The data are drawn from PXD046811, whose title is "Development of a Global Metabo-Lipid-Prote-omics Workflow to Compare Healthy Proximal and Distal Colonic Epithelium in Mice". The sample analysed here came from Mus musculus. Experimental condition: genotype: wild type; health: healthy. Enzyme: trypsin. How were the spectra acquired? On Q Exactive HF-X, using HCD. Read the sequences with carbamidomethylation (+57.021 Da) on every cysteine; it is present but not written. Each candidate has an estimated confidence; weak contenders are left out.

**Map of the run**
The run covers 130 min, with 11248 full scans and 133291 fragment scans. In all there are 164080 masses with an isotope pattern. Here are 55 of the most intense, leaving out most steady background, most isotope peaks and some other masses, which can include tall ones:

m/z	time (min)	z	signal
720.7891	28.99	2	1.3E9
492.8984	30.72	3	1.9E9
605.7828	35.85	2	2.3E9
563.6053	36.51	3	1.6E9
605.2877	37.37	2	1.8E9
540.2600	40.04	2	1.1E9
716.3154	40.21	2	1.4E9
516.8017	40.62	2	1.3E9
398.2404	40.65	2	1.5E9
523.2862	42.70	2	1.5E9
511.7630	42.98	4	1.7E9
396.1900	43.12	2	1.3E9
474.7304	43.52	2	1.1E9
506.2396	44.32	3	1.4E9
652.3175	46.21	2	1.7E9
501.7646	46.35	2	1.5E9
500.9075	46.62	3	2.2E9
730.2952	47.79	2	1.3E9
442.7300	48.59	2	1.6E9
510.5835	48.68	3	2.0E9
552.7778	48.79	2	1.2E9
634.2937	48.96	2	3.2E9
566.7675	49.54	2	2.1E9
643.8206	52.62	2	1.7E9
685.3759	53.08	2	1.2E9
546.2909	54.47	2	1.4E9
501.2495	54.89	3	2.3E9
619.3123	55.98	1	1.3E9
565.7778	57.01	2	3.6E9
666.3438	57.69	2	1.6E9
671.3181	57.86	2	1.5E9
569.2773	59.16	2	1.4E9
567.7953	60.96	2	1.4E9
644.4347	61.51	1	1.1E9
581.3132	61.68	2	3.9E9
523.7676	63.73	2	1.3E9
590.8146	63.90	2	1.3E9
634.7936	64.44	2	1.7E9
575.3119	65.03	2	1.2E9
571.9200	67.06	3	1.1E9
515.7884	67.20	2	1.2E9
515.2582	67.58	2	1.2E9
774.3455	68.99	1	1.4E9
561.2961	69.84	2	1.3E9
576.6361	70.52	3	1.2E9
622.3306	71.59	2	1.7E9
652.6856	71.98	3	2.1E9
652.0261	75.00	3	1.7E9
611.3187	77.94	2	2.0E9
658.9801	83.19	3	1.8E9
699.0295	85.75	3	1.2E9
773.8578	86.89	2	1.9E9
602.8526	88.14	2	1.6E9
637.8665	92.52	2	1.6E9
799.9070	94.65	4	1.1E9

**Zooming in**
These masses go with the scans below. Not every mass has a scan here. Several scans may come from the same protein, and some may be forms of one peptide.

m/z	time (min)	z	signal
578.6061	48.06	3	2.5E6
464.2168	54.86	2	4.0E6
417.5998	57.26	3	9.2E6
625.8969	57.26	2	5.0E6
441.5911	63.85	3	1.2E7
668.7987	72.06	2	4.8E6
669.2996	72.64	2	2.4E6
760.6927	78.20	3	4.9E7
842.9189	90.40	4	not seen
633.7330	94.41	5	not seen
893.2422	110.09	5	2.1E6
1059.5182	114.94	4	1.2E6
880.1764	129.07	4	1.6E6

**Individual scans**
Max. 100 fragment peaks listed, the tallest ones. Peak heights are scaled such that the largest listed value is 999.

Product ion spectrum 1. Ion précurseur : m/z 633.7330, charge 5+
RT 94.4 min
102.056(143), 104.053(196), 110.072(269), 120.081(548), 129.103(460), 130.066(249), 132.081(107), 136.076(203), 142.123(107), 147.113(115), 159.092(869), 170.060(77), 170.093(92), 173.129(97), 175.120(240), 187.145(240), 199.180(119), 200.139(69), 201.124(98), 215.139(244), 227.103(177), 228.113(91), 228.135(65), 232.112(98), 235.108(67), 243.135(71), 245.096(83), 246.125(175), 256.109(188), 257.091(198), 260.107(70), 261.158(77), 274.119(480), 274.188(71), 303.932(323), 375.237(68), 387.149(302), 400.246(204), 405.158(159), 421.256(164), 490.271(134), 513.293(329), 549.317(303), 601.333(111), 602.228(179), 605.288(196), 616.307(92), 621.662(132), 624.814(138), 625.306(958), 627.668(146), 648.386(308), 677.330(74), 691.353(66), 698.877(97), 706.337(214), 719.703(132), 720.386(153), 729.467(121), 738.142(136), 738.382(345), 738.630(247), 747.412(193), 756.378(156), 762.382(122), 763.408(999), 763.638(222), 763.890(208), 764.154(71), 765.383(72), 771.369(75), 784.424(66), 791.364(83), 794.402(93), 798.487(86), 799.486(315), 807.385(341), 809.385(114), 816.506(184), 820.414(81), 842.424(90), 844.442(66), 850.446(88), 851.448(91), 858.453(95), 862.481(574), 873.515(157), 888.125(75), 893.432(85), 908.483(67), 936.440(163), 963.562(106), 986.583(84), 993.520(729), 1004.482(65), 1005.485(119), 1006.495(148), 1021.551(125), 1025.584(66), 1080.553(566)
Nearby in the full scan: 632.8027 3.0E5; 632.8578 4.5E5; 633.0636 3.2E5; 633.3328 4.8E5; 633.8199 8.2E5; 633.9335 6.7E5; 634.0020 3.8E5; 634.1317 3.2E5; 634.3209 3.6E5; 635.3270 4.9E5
Proposed peptide: unknown

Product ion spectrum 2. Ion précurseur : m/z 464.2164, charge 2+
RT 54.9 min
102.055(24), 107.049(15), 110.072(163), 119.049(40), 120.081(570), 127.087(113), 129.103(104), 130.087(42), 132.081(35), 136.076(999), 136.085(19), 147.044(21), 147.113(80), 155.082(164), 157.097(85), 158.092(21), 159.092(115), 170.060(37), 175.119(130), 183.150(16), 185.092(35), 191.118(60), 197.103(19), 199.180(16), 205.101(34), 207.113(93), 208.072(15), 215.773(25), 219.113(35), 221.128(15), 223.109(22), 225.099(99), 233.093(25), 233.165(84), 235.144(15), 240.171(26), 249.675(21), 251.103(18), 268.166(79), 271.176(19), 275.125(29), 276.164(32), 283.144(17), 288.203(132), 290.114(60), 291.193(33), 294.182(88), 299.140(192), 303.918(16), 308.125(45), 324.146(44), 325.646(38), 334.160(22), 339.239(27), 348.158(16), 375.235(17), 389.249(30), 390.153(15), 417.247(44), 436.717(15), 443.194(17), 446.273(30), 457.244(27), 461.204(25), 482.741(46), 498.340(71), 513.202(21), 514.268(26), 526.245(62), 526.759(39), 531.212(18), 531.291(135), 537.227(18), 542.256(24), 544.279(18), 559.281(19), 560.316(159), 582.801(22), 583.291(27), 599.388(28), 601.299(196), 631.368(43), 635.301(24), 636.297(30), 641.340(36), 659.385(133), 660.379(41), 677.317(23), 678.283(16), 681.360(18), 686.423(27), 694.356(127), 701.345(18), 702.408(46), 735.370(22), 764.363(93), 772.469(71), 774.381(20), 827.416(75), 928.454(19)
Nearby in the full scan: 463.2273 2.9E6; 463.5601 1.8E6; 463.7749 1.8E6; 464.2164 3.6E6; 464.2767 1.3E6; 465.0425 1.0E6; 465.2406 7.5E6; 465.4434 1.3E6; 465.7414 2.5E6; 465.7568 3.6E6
Proposed peptide: YYGSYFK (99%)
From: Serine/threonine-protein kinase 3 (Stk3, Q9JI10) (or a close relative)
Fragment ions: {"y1": 147.113, "y2": 294.182, "y3": 457.244, "y4": 544.279, "y5": 601.299, "y6": 764.363, "y1-H2O": 129.103, "y1-NH3": 130.087, "y5-H2O": 583.291, "a2": 299.140, "internal YGS-H2O": 290.114, "internal YGS": 308.125, "imm(F)": 120.081, "imm(Y)": 136.076}
Further peaks fit a co-eluting peptide: GPLVNASLR (2+), giving b2 155.082, y1 175.119, b3 268.166, y2 288.203, y3 375.235, y4 446.273, y5 560.316, y6 659.385, y7 772.469

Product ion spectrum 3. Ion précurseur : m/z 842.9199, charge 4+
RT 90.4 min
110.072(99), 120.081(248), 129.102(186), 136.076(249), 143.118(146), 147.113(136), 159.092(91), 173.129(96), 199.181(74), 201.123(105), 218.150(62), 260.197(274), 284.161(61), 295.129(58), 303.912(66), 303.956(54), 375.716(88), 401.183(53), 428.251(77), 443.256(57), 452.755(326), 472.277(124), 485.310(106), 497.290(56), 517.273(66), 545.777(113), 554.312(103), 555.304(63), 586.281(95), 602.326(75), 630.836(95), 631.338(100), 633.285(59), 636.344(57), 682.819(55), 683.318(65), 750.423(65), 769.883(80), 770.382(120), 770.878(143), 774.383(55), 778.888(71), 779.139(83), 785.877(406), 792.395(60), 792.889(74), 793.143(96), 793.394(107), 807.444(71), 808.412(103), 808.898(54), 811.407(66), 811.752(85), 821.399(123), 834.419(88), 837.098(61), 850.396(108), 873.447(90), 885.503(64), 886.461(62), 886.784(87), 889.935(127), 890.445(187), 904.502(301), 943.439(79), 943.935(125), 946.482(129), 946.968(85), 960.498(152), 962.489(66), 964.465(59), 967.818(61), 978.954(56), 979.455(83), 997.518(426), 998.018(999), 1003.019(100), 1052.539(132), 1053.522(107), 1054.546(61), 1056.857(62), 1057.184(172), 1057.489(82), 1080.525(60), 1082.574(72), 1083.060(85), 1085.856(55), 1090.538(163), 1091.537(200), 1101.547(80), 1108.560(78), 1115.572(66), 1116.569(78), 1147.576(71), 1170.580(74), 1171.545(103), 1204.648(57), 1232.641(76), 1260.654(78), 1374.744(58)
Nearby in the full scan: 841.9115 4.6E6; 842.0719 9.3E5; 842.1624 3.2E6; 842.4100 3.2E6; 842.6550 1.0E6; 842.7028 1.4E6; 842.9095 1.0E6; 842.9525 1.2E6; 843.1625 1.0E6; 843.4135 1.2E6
Proposed peptide: LSGPNNEAMDHVVILYSADKIHDDVYPDLK (90%)
From: CAR-like soluble protein (Gm1123, Q1RME4)
Fragment ions: {"y1": 147.113, "y2": 260.197, "y4": 472.277, "y8": 964.465, "y14++": 808.412, "y15++": 889.935, "y16++": 946.482, "y17++": 1003.019, "y18++": 1052.539, "y23+++": 886.461, "y28+++": 1056.857, "y28++++": 792.889, "y29+++": 1085.856, "b2": 201.123, "b12++": 633.285, "b13++": 682.819, "y1-H2O": 129.102, "a2": 173.129, "imm(H)": 110.072, "imm(Y)": 136.076, "b13++ 13C": 683.318, "y28++++ 13C": 793.143, "y28++++ 13C2": 793.394, "y28+++ 13C": 1057.184}

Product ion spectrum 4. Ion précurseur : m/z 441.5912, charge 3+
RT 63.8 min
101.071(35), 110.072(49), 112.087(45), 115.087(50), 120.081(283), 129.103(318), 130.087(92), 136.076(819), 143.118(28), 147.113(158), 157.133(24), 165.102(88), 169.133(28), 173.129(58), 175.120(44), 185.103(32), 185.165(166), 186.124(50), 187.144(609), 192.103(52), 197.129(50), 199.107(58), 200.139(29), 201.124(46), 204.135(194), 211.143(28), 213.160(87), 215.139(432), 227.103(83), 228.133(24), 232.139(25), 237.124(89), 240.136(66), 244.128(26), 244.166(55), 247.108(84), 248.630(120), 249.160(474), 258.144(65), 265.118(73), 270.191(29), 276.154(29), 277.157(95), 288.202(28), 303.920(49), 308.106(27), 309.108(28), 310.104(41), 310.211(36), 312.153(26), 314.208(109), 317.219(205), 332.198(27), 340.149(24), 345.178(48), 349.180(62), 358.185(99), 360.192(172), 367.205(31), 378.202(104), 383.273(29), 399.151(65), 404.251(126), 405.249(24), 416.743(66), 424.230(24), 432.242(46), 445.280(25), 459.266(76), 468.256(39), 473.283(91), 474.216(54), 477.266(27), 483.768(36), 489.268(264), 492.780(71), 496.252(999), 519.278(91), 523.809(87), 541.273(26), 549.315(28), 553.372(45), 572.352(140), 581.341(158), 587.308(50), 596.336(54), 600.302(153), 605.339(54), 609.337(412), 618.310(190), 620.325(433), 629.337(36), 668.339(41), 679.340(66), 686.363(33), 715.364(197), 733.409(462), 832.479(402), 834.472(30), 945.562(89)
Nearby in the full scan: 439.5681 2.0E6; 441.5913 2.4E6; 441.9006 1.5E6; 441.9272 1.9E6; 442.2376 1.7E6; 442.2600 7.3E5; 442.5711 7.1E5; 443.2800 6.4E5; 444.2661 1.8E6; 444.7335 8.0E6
Proposed peptide: LYTLVITDKEK (99%)
From: Large ribosomal subunit protein eL38 (Rpl38, Q9JJI8)
Fragment ions: {"y1": 147.113, "y2": 276.154, "y3": 404.251, "y4": 519.278, "y5": 620.325, "y6": 733.409, "y6++": 367.205, "y7": 832.479, "y7++": 416.743, "y8": 945.562, "y8++": 473.283, "y9++": 523.809, "y10++": 605.339, "b2": 277.157, "b3": 378.202, "y1-H2O": 129.103, "y1-NH3": 130.087, "y2-H2O": 258.144, "y10-H2O++": 596.336, "b3-H2O": 360.192, "a2": 249.160, "internal TLV": 314.208, "internal TDK": 345.178, "imm(Y)": 136.076}

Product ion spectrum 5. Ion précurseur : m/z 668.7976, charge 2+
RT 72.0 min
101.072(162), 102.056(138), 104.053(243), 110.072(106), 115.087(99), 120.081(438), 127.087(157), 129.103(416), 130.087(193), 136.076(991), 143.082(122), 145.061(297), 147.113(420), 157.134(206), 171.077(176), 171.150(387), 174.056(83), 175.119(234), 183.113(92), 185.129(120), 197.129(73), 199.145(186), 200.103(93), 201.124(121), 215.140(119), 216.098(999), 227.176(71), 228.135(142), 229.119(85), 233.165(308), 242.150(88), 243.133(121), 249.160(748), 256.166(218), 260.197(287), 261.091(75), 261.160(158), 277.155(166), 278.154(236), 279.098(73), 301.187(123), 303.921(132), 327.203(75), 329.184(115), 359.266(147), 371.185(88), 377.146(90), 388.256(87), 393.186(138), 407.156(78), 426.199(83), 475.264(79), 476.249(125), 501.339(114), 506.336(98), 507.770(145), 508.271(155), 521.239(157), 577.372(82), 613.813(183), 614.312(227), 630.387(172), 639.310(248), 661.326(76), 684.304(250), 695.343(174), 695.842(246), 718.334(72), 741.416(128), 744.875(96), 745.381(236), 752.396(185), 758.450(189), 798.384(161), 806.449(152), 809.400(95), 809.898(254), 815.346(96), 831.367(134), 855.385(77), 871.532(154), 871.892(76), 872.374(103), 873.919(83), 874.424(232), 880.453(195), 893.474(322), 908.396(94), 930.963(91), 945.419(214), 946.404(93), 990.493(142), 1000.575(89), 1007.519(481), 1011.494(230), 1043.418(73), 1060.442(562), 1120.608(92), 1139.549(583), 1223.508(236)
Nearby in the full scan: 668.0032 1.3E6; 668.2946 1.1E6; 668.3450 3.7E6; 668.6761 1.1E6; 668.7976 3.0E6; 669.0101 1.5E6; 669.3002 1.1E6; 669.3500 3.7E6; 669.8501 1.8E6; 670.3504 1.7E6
Proposed peptide: IYDNFYQDMK (99%)
From: CAR-like soluble protein (Gm1123, Q1RME4)
Fragment ions: {"y1": 147.113, "y2": 278.154, "y4": 521.239, "y5": 684.304, "y6": 831.367, "y7": 945.419, "y8": 1060.442, "y9": 1223.508, "b2": 277.155, "y1-H2O": 129.103, "y1-NH3": 130.087, "y8-NH3": 1043.418, "a2": 249.160, "internal DNF": 377.146, "internal YQD": 407.156, "imm(Q)": 101.072, "imm(M)": 104.053, "imm(F)": 120.081, "imm(Y)": 136.076}
Further peaks fit a co-eluting peptide: SGALNSNDAFVLK (2+), giving b2 145.061, b3 216.098, y2 260.197, b4 329.184, y3 359.266, y4 506.336, y5 577.372, y8 893.474, y9 1007.519, y10 1120.608

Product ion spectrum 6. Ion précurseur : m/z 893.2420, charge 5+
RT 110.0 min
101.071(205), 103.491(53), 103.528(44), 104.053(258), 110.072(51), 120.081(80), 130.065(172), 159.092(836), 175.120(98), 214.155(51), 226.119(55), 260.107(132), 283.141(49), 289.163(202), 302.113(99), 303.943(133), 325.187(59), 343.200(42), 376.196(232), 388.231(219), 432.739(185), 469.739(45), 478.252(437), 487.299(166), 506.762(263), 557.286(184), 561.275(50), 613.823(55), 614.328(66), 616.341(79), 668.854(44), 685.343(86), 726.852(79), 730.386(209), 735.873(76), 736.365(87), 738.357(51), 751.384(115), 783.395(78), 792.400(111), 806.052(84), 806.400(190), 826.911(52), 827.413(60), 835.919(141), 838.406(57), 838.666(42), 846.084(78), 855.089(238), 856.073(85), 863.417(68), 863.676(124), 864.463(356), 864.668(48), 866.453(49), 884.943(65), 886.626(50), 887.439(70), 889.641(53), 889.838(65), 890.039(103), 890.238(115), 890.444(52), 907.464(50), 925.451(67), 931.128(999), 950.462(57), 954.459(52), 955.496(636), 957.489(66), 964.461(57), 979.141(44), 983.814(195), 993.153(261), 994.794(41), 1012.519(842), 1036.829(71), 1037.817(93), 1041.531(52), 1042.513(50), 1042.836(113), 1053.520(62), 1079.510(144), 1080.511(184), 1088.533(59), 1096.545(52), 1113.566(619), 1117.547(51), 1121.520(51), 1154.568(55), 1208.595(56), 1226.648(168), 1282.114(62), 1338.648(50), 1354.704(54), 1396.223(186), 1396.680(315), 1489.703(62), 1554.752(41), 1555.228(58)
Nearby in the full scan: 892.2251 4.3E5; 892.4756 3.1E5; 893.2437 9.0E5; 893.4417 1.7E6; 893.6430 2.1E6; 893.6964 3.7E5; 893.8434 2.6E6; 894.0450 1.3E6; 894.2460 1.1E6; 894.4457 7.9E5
Proposed peptide: ARGETVHLPCTFTLSPEDHGPLFIDWMQLTGPQNEVVNR (99%)
From: CAR-like soluble protein (Gm1123, Q1RME4)
Fragment ions: {"y1": 175.120, "y2": 289.163, "y3": 388.231, "y4": 487.299, "y5": 616.341, "y6": 730.386, "y8": 955.496, "y8++": 478.252, "y9": 1012.519, "y9++": 506.762, "y10": 1113.566, "y10++": 557.286, "y11": 1226.648, "y11++": 613.823, "y12": 1354.704, "y16++": 950.462, "y22+++": 856.073, "y24++": 1396.680, "b6": 614.328, "b7": 751.384, "b7++": 376.196, "b8": 864.463, "b8++": 432.739, "b10++": 561.275, "b12++": 685.343, "b13++": 735.873, "b14++": 792.400, "b15++": 835.919, "b22++": 1208.595, "b22+++": 806.052, "b23++": 1282.114, "b23+++": 855.089, "b24++": 1338.648, "b25+++": 931.128, "b26+++": 993.153, "b27++": 1554.752, "b27+++": 1036.829, "b28+++": 1079.510, "y8-NH3++": 469.739, "y10-NH3": 1096.545, "y12-H2O++": 668.854, "y15-H2O++": 884.943, "b13-H2O++": 726.852, "b14-H2O++": 783.395, "b15-H2O++": 826.911, "b15-NH3++": 827.413, "precursor-H2O^5": 889.641, "precursor-NH3^5": 889.838, "internal PQ": 226.119, "internal MQ": 260.107, "internal GPQ": 283.141, "internal DW": 302.113, "internal QLT-H2O": 325.187, "internal QLT": 343.200, "imm(Q)": 101.071, "imm(M)": 104.053, "imm(H)": 110.072, "imm(F)": 120.081, "imm(W)": 159.092, "precursor-NH3^5 13C": 890.039, "precursor-NH3^5 13C2": 890.238, "precursor-NH3^5 13C3": 890.444}

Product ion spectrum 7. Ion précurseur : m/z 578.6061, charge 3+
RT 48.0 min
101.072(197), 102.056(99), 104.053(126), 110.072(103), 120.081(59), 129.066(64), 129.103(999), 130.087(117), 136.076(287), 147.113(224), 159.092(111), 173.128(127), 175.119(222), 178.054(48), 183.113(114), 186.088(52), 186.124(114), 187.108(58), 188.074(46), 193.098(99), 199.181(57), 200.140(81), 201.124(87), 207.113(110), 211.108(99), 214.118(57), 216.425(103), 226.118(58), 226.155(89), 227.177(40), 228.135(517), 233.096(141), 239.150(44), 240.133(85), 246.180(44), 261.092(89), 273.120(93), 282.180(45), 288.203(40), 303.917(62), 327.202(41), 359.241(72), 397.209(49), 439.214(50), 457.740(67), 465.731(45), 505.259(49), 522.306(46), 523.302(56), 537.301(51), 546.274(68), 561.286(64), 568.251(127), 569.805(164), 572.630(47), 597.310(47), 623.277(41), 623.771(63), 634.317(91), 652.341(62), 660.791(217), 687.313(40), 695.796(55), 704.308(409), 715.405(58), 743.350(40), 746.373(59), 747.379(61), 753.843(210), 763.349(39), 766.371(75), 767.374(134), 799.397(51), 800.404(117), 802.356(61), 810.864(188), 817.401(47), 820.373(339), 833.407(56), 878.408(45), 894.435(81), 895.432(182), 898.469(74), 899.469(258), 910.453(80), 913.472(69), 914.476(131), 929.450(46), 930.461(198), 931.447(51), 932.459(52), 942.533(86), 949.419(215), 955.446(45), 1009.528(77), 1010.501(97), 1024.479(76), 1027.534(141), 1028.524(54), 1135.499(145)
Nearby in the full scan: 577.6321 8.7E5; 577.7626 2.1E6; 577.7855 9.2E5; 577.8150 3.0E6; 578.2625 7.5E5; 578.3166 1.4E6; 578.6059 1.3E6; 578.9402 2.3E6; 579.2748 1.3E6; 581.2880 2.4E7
Proposed peptide: INVSGQWEGECNGKR (99%)
From: Adapter molecule crk (Crk, Q64010)
Fragment ions: {"y1": 175.119, "y6": 763.349, "y7": 820.373, "y8": 949.419, "y9": 1135.499, "y9++": 568.251, "y11++": 660.791, "y12++": 704.308, "y13++": 753.843, "y14++": 810.864, "b2": 228.135, "b3": 327.202, "y7-H2O": 802.356, "y10-H2O++": 623.277, "y10-NH3++": 623.771, "y12-NH3++": 695.796, "b2-NH3": 211.108, "b4-NH3": 397.209, "a2": 200.140, "internal SGQ": 273.120, "imm(Q)": 101.072, "imm(E)": 102.056, "imm(W)": 159.092}
Further peaks fit a co-eluting peptide: MEQDEYALR (2+), giving b2 261.092, y2 288.203, y3 359.241, y4 522.306, y6 766.371, y7 894.435

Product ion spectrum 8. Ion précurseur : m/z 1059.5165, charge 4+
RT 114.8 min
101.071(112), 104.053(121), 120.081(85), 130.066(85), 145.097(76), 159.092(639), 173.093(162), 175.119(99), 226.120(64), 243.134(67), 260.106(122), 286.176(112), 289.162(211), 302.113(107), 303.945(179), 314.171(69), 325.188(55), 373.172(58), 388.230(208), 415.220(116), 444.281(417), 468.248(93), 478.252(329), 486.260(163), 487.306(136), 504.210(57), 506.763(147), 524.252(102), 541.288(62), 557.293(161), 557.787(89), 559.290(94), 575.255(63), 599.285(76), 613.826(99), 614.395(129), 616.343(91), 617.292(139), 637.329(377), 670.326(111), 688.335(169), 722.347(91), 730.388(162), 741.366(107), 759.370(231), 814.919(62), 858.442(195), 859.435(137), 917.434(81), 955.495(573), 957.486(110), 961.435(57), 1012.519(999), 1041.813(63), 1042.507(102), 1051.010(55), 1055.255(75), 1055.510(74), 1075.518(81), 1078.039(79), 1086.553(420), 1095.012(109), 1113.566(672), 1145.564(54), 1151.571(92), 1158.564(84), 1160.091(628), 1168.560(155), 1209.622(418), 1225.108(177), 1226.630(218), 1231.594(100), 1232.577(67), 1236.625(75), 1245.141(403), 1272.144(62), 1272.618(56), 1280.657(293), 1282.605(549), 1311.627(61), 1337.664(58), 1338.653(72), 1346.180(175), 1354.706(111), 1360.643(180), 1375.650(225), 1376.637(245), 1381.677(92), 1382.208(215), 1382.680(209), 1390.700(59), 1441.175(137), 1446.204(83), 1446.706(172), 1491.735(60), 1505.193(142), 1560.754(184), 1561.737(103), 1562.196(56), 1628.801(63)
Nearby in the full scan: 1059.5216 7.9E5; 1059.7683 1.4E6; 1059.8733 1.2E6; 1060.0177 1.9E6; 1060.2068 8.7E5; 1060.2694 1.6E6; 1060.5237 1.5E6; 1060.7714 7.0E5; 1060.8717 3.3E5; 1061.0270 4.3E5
Relative to scan 6, the neutral mass is about 227.14 Da lighter. Shared peaks include that scan's y8++, y9, y9++, y10, y10++, y11, y11++ and y12. Moved by the same mass, divided by the ion's charge: scan 6's b7 to 524.252 (b5 here), b8 to 637.329 (b6 here), b15++ to 722.347 (b13++ here), b22++ to 1095.012 (b20++ here), b23++ to 1168.560 (b21++ here).
Proposed peptide: GETVHLPCTFTLSPEDHGPLFIDWMQLTGPQNEVVNR (99%)
From: CAR-like soluble protein (Gm1123, Q1RME4)
Fragment ions: {"y1": 175.119, "y2": 289.162, "y3": 388.230, "y4": 487.306, "y5": 616.343, "y6": 730.388, "y7": 858.442, "y8": 955.495, "y8++": 478.252, "y9": 1012.519, "y9++": 506.763, "y10": 1113.566, "y10++": 557.293, "y11": 1226.630, "y11++": 613.826, "y12": 1354.706, "b5": 524.252, "b6": 637.329, "b13++": 722.347, "b17++": 961.435, "b20++": 1095.012, "b21++": 1168.560, "b22++": 1225.108, "b23++": 1282.605, "b24++": 1375.650, "b24+++": 917.434, "b25++": 1441.175, "b26++": 1505.193, "b27++": 1561.737, "y11-NH3": 1209.622, "y12-NH3": 1337.664, "b12-H2O": 1338.653, "precursor-NH3++++": 1055.255, "internal PQ": 226.120, "internal MQ": 260.106, "internal DW": 302.113, "imm(Q)": 101.071, "imm(M)": 104.053, "imm(F)": 120.081, "imm(W)": 159.092, "precursor-NH3++++ 13C": 1055.510}
Further peaks fit a co-eluting peptide: TAIEAMAAVFGGTQSLHTNSFDEALGLPTVK (3+), giving b2 173.093, b3 286.176, b4 415.220, y4 444.281, b5 486.260, b6 617.292, b7 688.335, b8 759.370

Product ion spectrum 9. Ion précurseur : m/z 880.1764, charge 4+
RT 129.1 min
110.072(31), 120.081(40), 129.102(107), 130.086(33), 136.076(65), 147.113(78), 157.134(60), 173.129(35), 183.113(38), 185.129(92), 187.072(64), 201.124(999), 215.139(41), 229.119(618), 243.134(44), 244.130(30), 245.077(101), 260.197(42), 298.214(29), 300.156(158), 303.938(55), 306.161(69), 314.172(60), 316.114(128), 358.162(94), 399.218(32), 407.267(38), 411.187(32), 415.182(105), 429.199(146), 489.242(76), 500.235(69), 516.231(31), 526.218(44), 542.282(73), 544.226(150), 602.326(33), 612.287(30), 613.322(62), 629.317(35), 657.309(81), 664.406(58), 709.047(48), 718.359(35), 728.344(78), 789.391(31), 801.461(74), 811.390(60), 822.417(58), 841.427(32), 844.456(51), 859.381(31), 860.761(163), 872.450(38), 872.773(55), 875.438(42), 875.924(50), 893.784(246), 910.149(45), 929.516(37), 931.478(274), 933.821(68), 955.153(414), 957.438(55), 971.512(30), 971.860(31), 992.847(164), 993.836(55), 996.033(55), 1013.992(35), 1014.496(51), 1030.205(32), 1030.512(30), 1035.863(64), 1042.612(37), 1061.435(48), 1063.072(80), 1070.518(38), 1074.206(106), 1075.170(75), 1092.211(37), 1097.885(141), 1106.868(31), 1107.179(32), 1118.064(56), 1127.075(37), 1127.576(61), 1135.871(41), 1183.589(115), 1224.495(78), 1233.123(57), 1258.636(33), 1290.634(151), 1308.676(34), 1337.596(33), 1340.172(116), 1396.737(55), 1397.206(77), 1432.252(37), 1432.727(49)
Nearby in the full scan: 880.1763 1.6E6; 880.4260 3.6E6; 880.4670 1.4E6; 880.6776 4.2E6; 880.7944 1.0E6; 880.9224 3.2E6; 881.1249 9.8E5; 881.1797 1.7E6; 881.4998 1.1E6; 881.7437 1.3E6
Proposed peptide: LSGPNNEAMDHVIILYAVDKIYSDFYQDMR (90%)
From: CAR-like soluble protein (Gm1123, Q1RME4)
Fragment ions: {"y2": 306.161, "y6": 859.381, "y8": 1061.435, "y9": 1224.495, "y10": 1337.596, "y14++": 875.924, "y15++": 957.438, "y16++": 1013.992, "y17++": 1070.518, "y18++": 1127.075, "b2": 201.124, "y18-H2O++": 1118.064, "b2-H2O": 183.113, "b16-H2O++": 875.438, "a2": 173.129, "imm(H)": 110.072, "imm(F)": 120.081, "imm(Y)": 136.076, "y16++ 13C": 1014.496, "y18++ 13C": 1127.576}
Further peaks fit a co-eluting peptide: DLADELALVDVMEDKLKGEM(+15.99)MDLQHGSLFLK (4+), giving y1 147.113, b2 229.119, y2 260.197, b3 300.156, y3 407.267, b4 415.182, b5 544.226, b6 657.309, y6 664.406, b7 728.344, y7 801.461, y9 1042.612

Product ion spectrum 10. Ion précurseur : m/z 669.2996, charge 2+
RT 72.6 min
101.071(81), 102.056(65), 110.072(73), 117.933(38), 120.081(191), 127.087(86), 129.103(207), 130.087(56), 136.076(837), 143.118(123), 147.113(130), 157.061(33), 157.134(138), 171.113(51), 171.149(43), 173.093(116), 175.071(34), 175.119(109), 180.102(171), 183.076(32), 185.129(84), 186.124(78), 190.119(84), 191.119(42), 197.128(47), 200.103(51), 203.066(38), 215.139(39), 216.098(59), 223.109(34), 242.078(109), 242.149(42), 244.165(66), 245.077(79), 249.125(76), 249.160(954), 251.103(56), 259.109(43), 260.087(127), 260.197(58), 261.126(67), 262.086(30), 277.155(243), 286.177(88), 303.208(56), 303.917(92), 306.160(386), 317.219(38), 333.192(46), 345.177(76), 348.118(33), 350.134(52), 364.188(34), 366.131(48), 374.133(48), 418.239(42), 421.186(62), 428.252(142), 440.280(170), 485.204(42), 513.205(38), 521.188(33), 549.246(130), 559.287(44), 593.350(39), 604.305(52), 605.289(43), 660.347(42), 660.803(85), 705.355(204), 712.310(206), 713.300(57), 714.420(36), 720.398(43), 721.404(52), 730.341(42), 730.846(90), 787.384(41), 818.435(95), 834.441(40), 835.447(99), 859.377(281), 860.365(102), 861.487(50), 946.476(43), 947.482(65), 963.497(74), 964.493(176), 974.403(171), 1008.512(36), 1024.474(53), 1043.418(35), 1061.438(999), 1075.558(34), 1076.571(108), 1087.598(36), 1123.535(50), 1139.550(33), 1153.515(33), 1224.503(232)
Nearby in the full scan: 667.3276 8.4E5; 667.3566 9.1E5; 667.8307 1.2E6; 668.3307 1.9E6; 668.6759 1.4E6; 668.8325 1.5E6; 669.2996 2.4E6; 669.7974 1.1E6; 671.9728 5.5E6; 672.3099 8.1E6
Against scan 9, this peptide measures about 2180.09 Da lighter. Shared peaks include scan 9's y2, y6, y8 and y9.
Proposed peptide: IYSDFYQDMR (99%)
From: CAR-like soluble protein (Gm1123, Q1RME4)
Fragment ions: {"y1": 175.119, "y2": 306.160, "y3": 421.186, "y4": 549.246, "y5": 712.310, "y6": 859.377, "y7": 974.403, "y8": 1061.438, "y9": 1224.503, "b2": 277.155, "b3": 364.188, "y8-H2O": 1043.418, "a2": 249.160, "internal SD-CO": 175.071, "internal SD": 203.066, "internal YS-CO": 223.109, "internal YS": 251.103, "internal YSD-H2O": 348.118, "internal SDF": 350.134, "internal YSD": 366.131, "imm(Q)": 101.071, "imm(F)": 120.081, "imm(Y)": 136.076}

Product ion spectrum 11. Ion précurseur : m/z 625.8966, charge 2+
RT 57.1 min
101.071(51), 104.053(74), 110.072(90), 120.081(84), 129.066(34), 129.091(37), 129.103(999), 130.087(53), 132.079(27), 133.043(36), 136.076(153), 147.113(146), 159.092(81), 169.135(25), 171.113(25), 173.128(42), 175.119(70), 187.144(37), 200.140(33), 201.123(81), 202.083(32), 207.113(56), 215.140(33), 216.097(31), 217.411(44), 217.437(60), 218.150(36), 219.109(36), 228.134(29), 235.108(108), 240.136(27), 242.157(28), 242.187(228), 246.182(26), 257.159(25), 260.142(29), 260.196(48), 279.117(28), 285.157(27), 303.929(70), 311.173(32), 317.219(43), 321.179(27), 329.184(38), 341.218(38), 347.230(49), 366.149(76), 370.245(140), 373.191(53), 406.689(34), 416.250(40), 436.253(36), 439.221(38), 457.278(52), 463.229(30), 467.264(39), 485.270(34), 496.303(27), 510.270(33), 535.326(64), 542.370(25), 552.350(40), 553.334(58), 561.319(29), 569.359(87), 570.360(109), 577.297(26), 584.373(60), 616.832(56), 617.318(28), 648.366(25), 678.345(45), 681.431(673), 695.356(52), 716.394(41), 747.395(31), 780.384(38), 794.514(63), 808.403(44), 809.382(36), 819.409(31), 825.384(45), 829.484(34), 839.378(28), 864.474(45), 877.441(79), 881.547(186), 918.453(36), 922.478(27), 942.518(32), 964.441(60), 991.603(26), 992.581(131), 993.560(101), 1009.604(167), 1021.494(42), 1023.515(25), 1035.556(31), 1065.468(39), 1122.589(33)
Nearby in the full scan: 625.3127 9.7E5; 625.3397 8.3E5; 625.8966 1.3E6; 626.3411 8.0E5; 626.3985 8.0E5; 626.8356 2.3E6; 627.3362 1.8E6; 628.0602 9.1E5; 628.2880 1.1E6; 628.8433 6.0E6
Proposed peptide: LKQSLPPGLAVK (99%)
From: Large ribosomal subunit protein eL38 (Rpl38, Q9JJI8)
Fragment ions: {"y1": 147.113, "y2": 246.182, "y3": 317.219, "y6": 584.373, "y7": 681.431, "y7++": 341.218, "y8": 794.514, "y9": 881.547, "y10": 1009.604, "y11++": 569.359, "b2": 242.187, "b3": 370.245, "b4": 457.278, "b5": 570.360, "y1-H2O": 129.103, "y1-NH3": 130.087, "y10-H2O": 991.603, "y10-NH3": 992.581, "y10-H2O++": 496.303, "b5-H2O": 552.350, "b5-NH3": 553.334, "a5": 542.370, "internal QSL-H2O": 311.173, "internal QSL": 329.184, "internal PPGLA": 436.253, "internal PPGLAV": 535.326, "imm(Q)": 101.071}

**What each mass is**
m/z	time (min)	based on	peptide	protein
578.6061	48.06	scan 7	INVSGQWEGECNGKR	Crk
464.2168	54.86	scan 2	YYGSYFK	Stk3 (or a close relative)
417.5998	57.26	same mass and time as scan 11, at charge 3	LKQSLPPGLAVK	Rpl38
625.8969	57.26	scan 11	LKQSLPPGLAVK	Rpl38
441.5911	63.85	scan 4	LYTLVITDKEK	Rpl38
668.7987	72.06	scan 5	IYDNFYQDMK	CAR-like soluble protein (Q1RME4)
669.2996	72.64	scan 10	IYSDFYQDMR	CAR-like soluble protein (Q1RME4)
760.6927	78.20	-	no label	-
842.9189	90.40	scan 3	LSGPNNEAMDHVVILYSADKIHDDVYPDLK	CAR-like soluble protein (Q1RME4)
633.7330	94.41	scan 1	no label	-
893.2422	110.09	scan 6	ARGETVHLPCTFTLSPEDHGPLFIDWMQLTGPQNEVVNR	CAR-like soluble protein (Q1RME4)
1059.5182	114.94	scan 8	GETVHLPCTFTLSPEDHGPLFIDWMQLTGPQNEVVNR	CAR-like soluble protein (Q1RME4)
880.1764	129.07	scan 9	LSGPNNEAMDHVIILYAVDKIYSDFYQDMR	CAR-like soluble protein (Q1RME4)

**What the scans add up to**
- Scans 3, 5, 6, 8, 9 and 10: 6 peptides of CAR-like soluble protein (Gm1123, Q1RME4). These scans cover residues 60-89, 185-214, 282-320 and 330-339 of its 390 residues.
- Scans 4 and 11: 2 peptides of Large ribosomal subunit protein eL38 (Rpl38, Q9JJI8). These scans cover residues 42-52 and 56-67 of its 70 residues.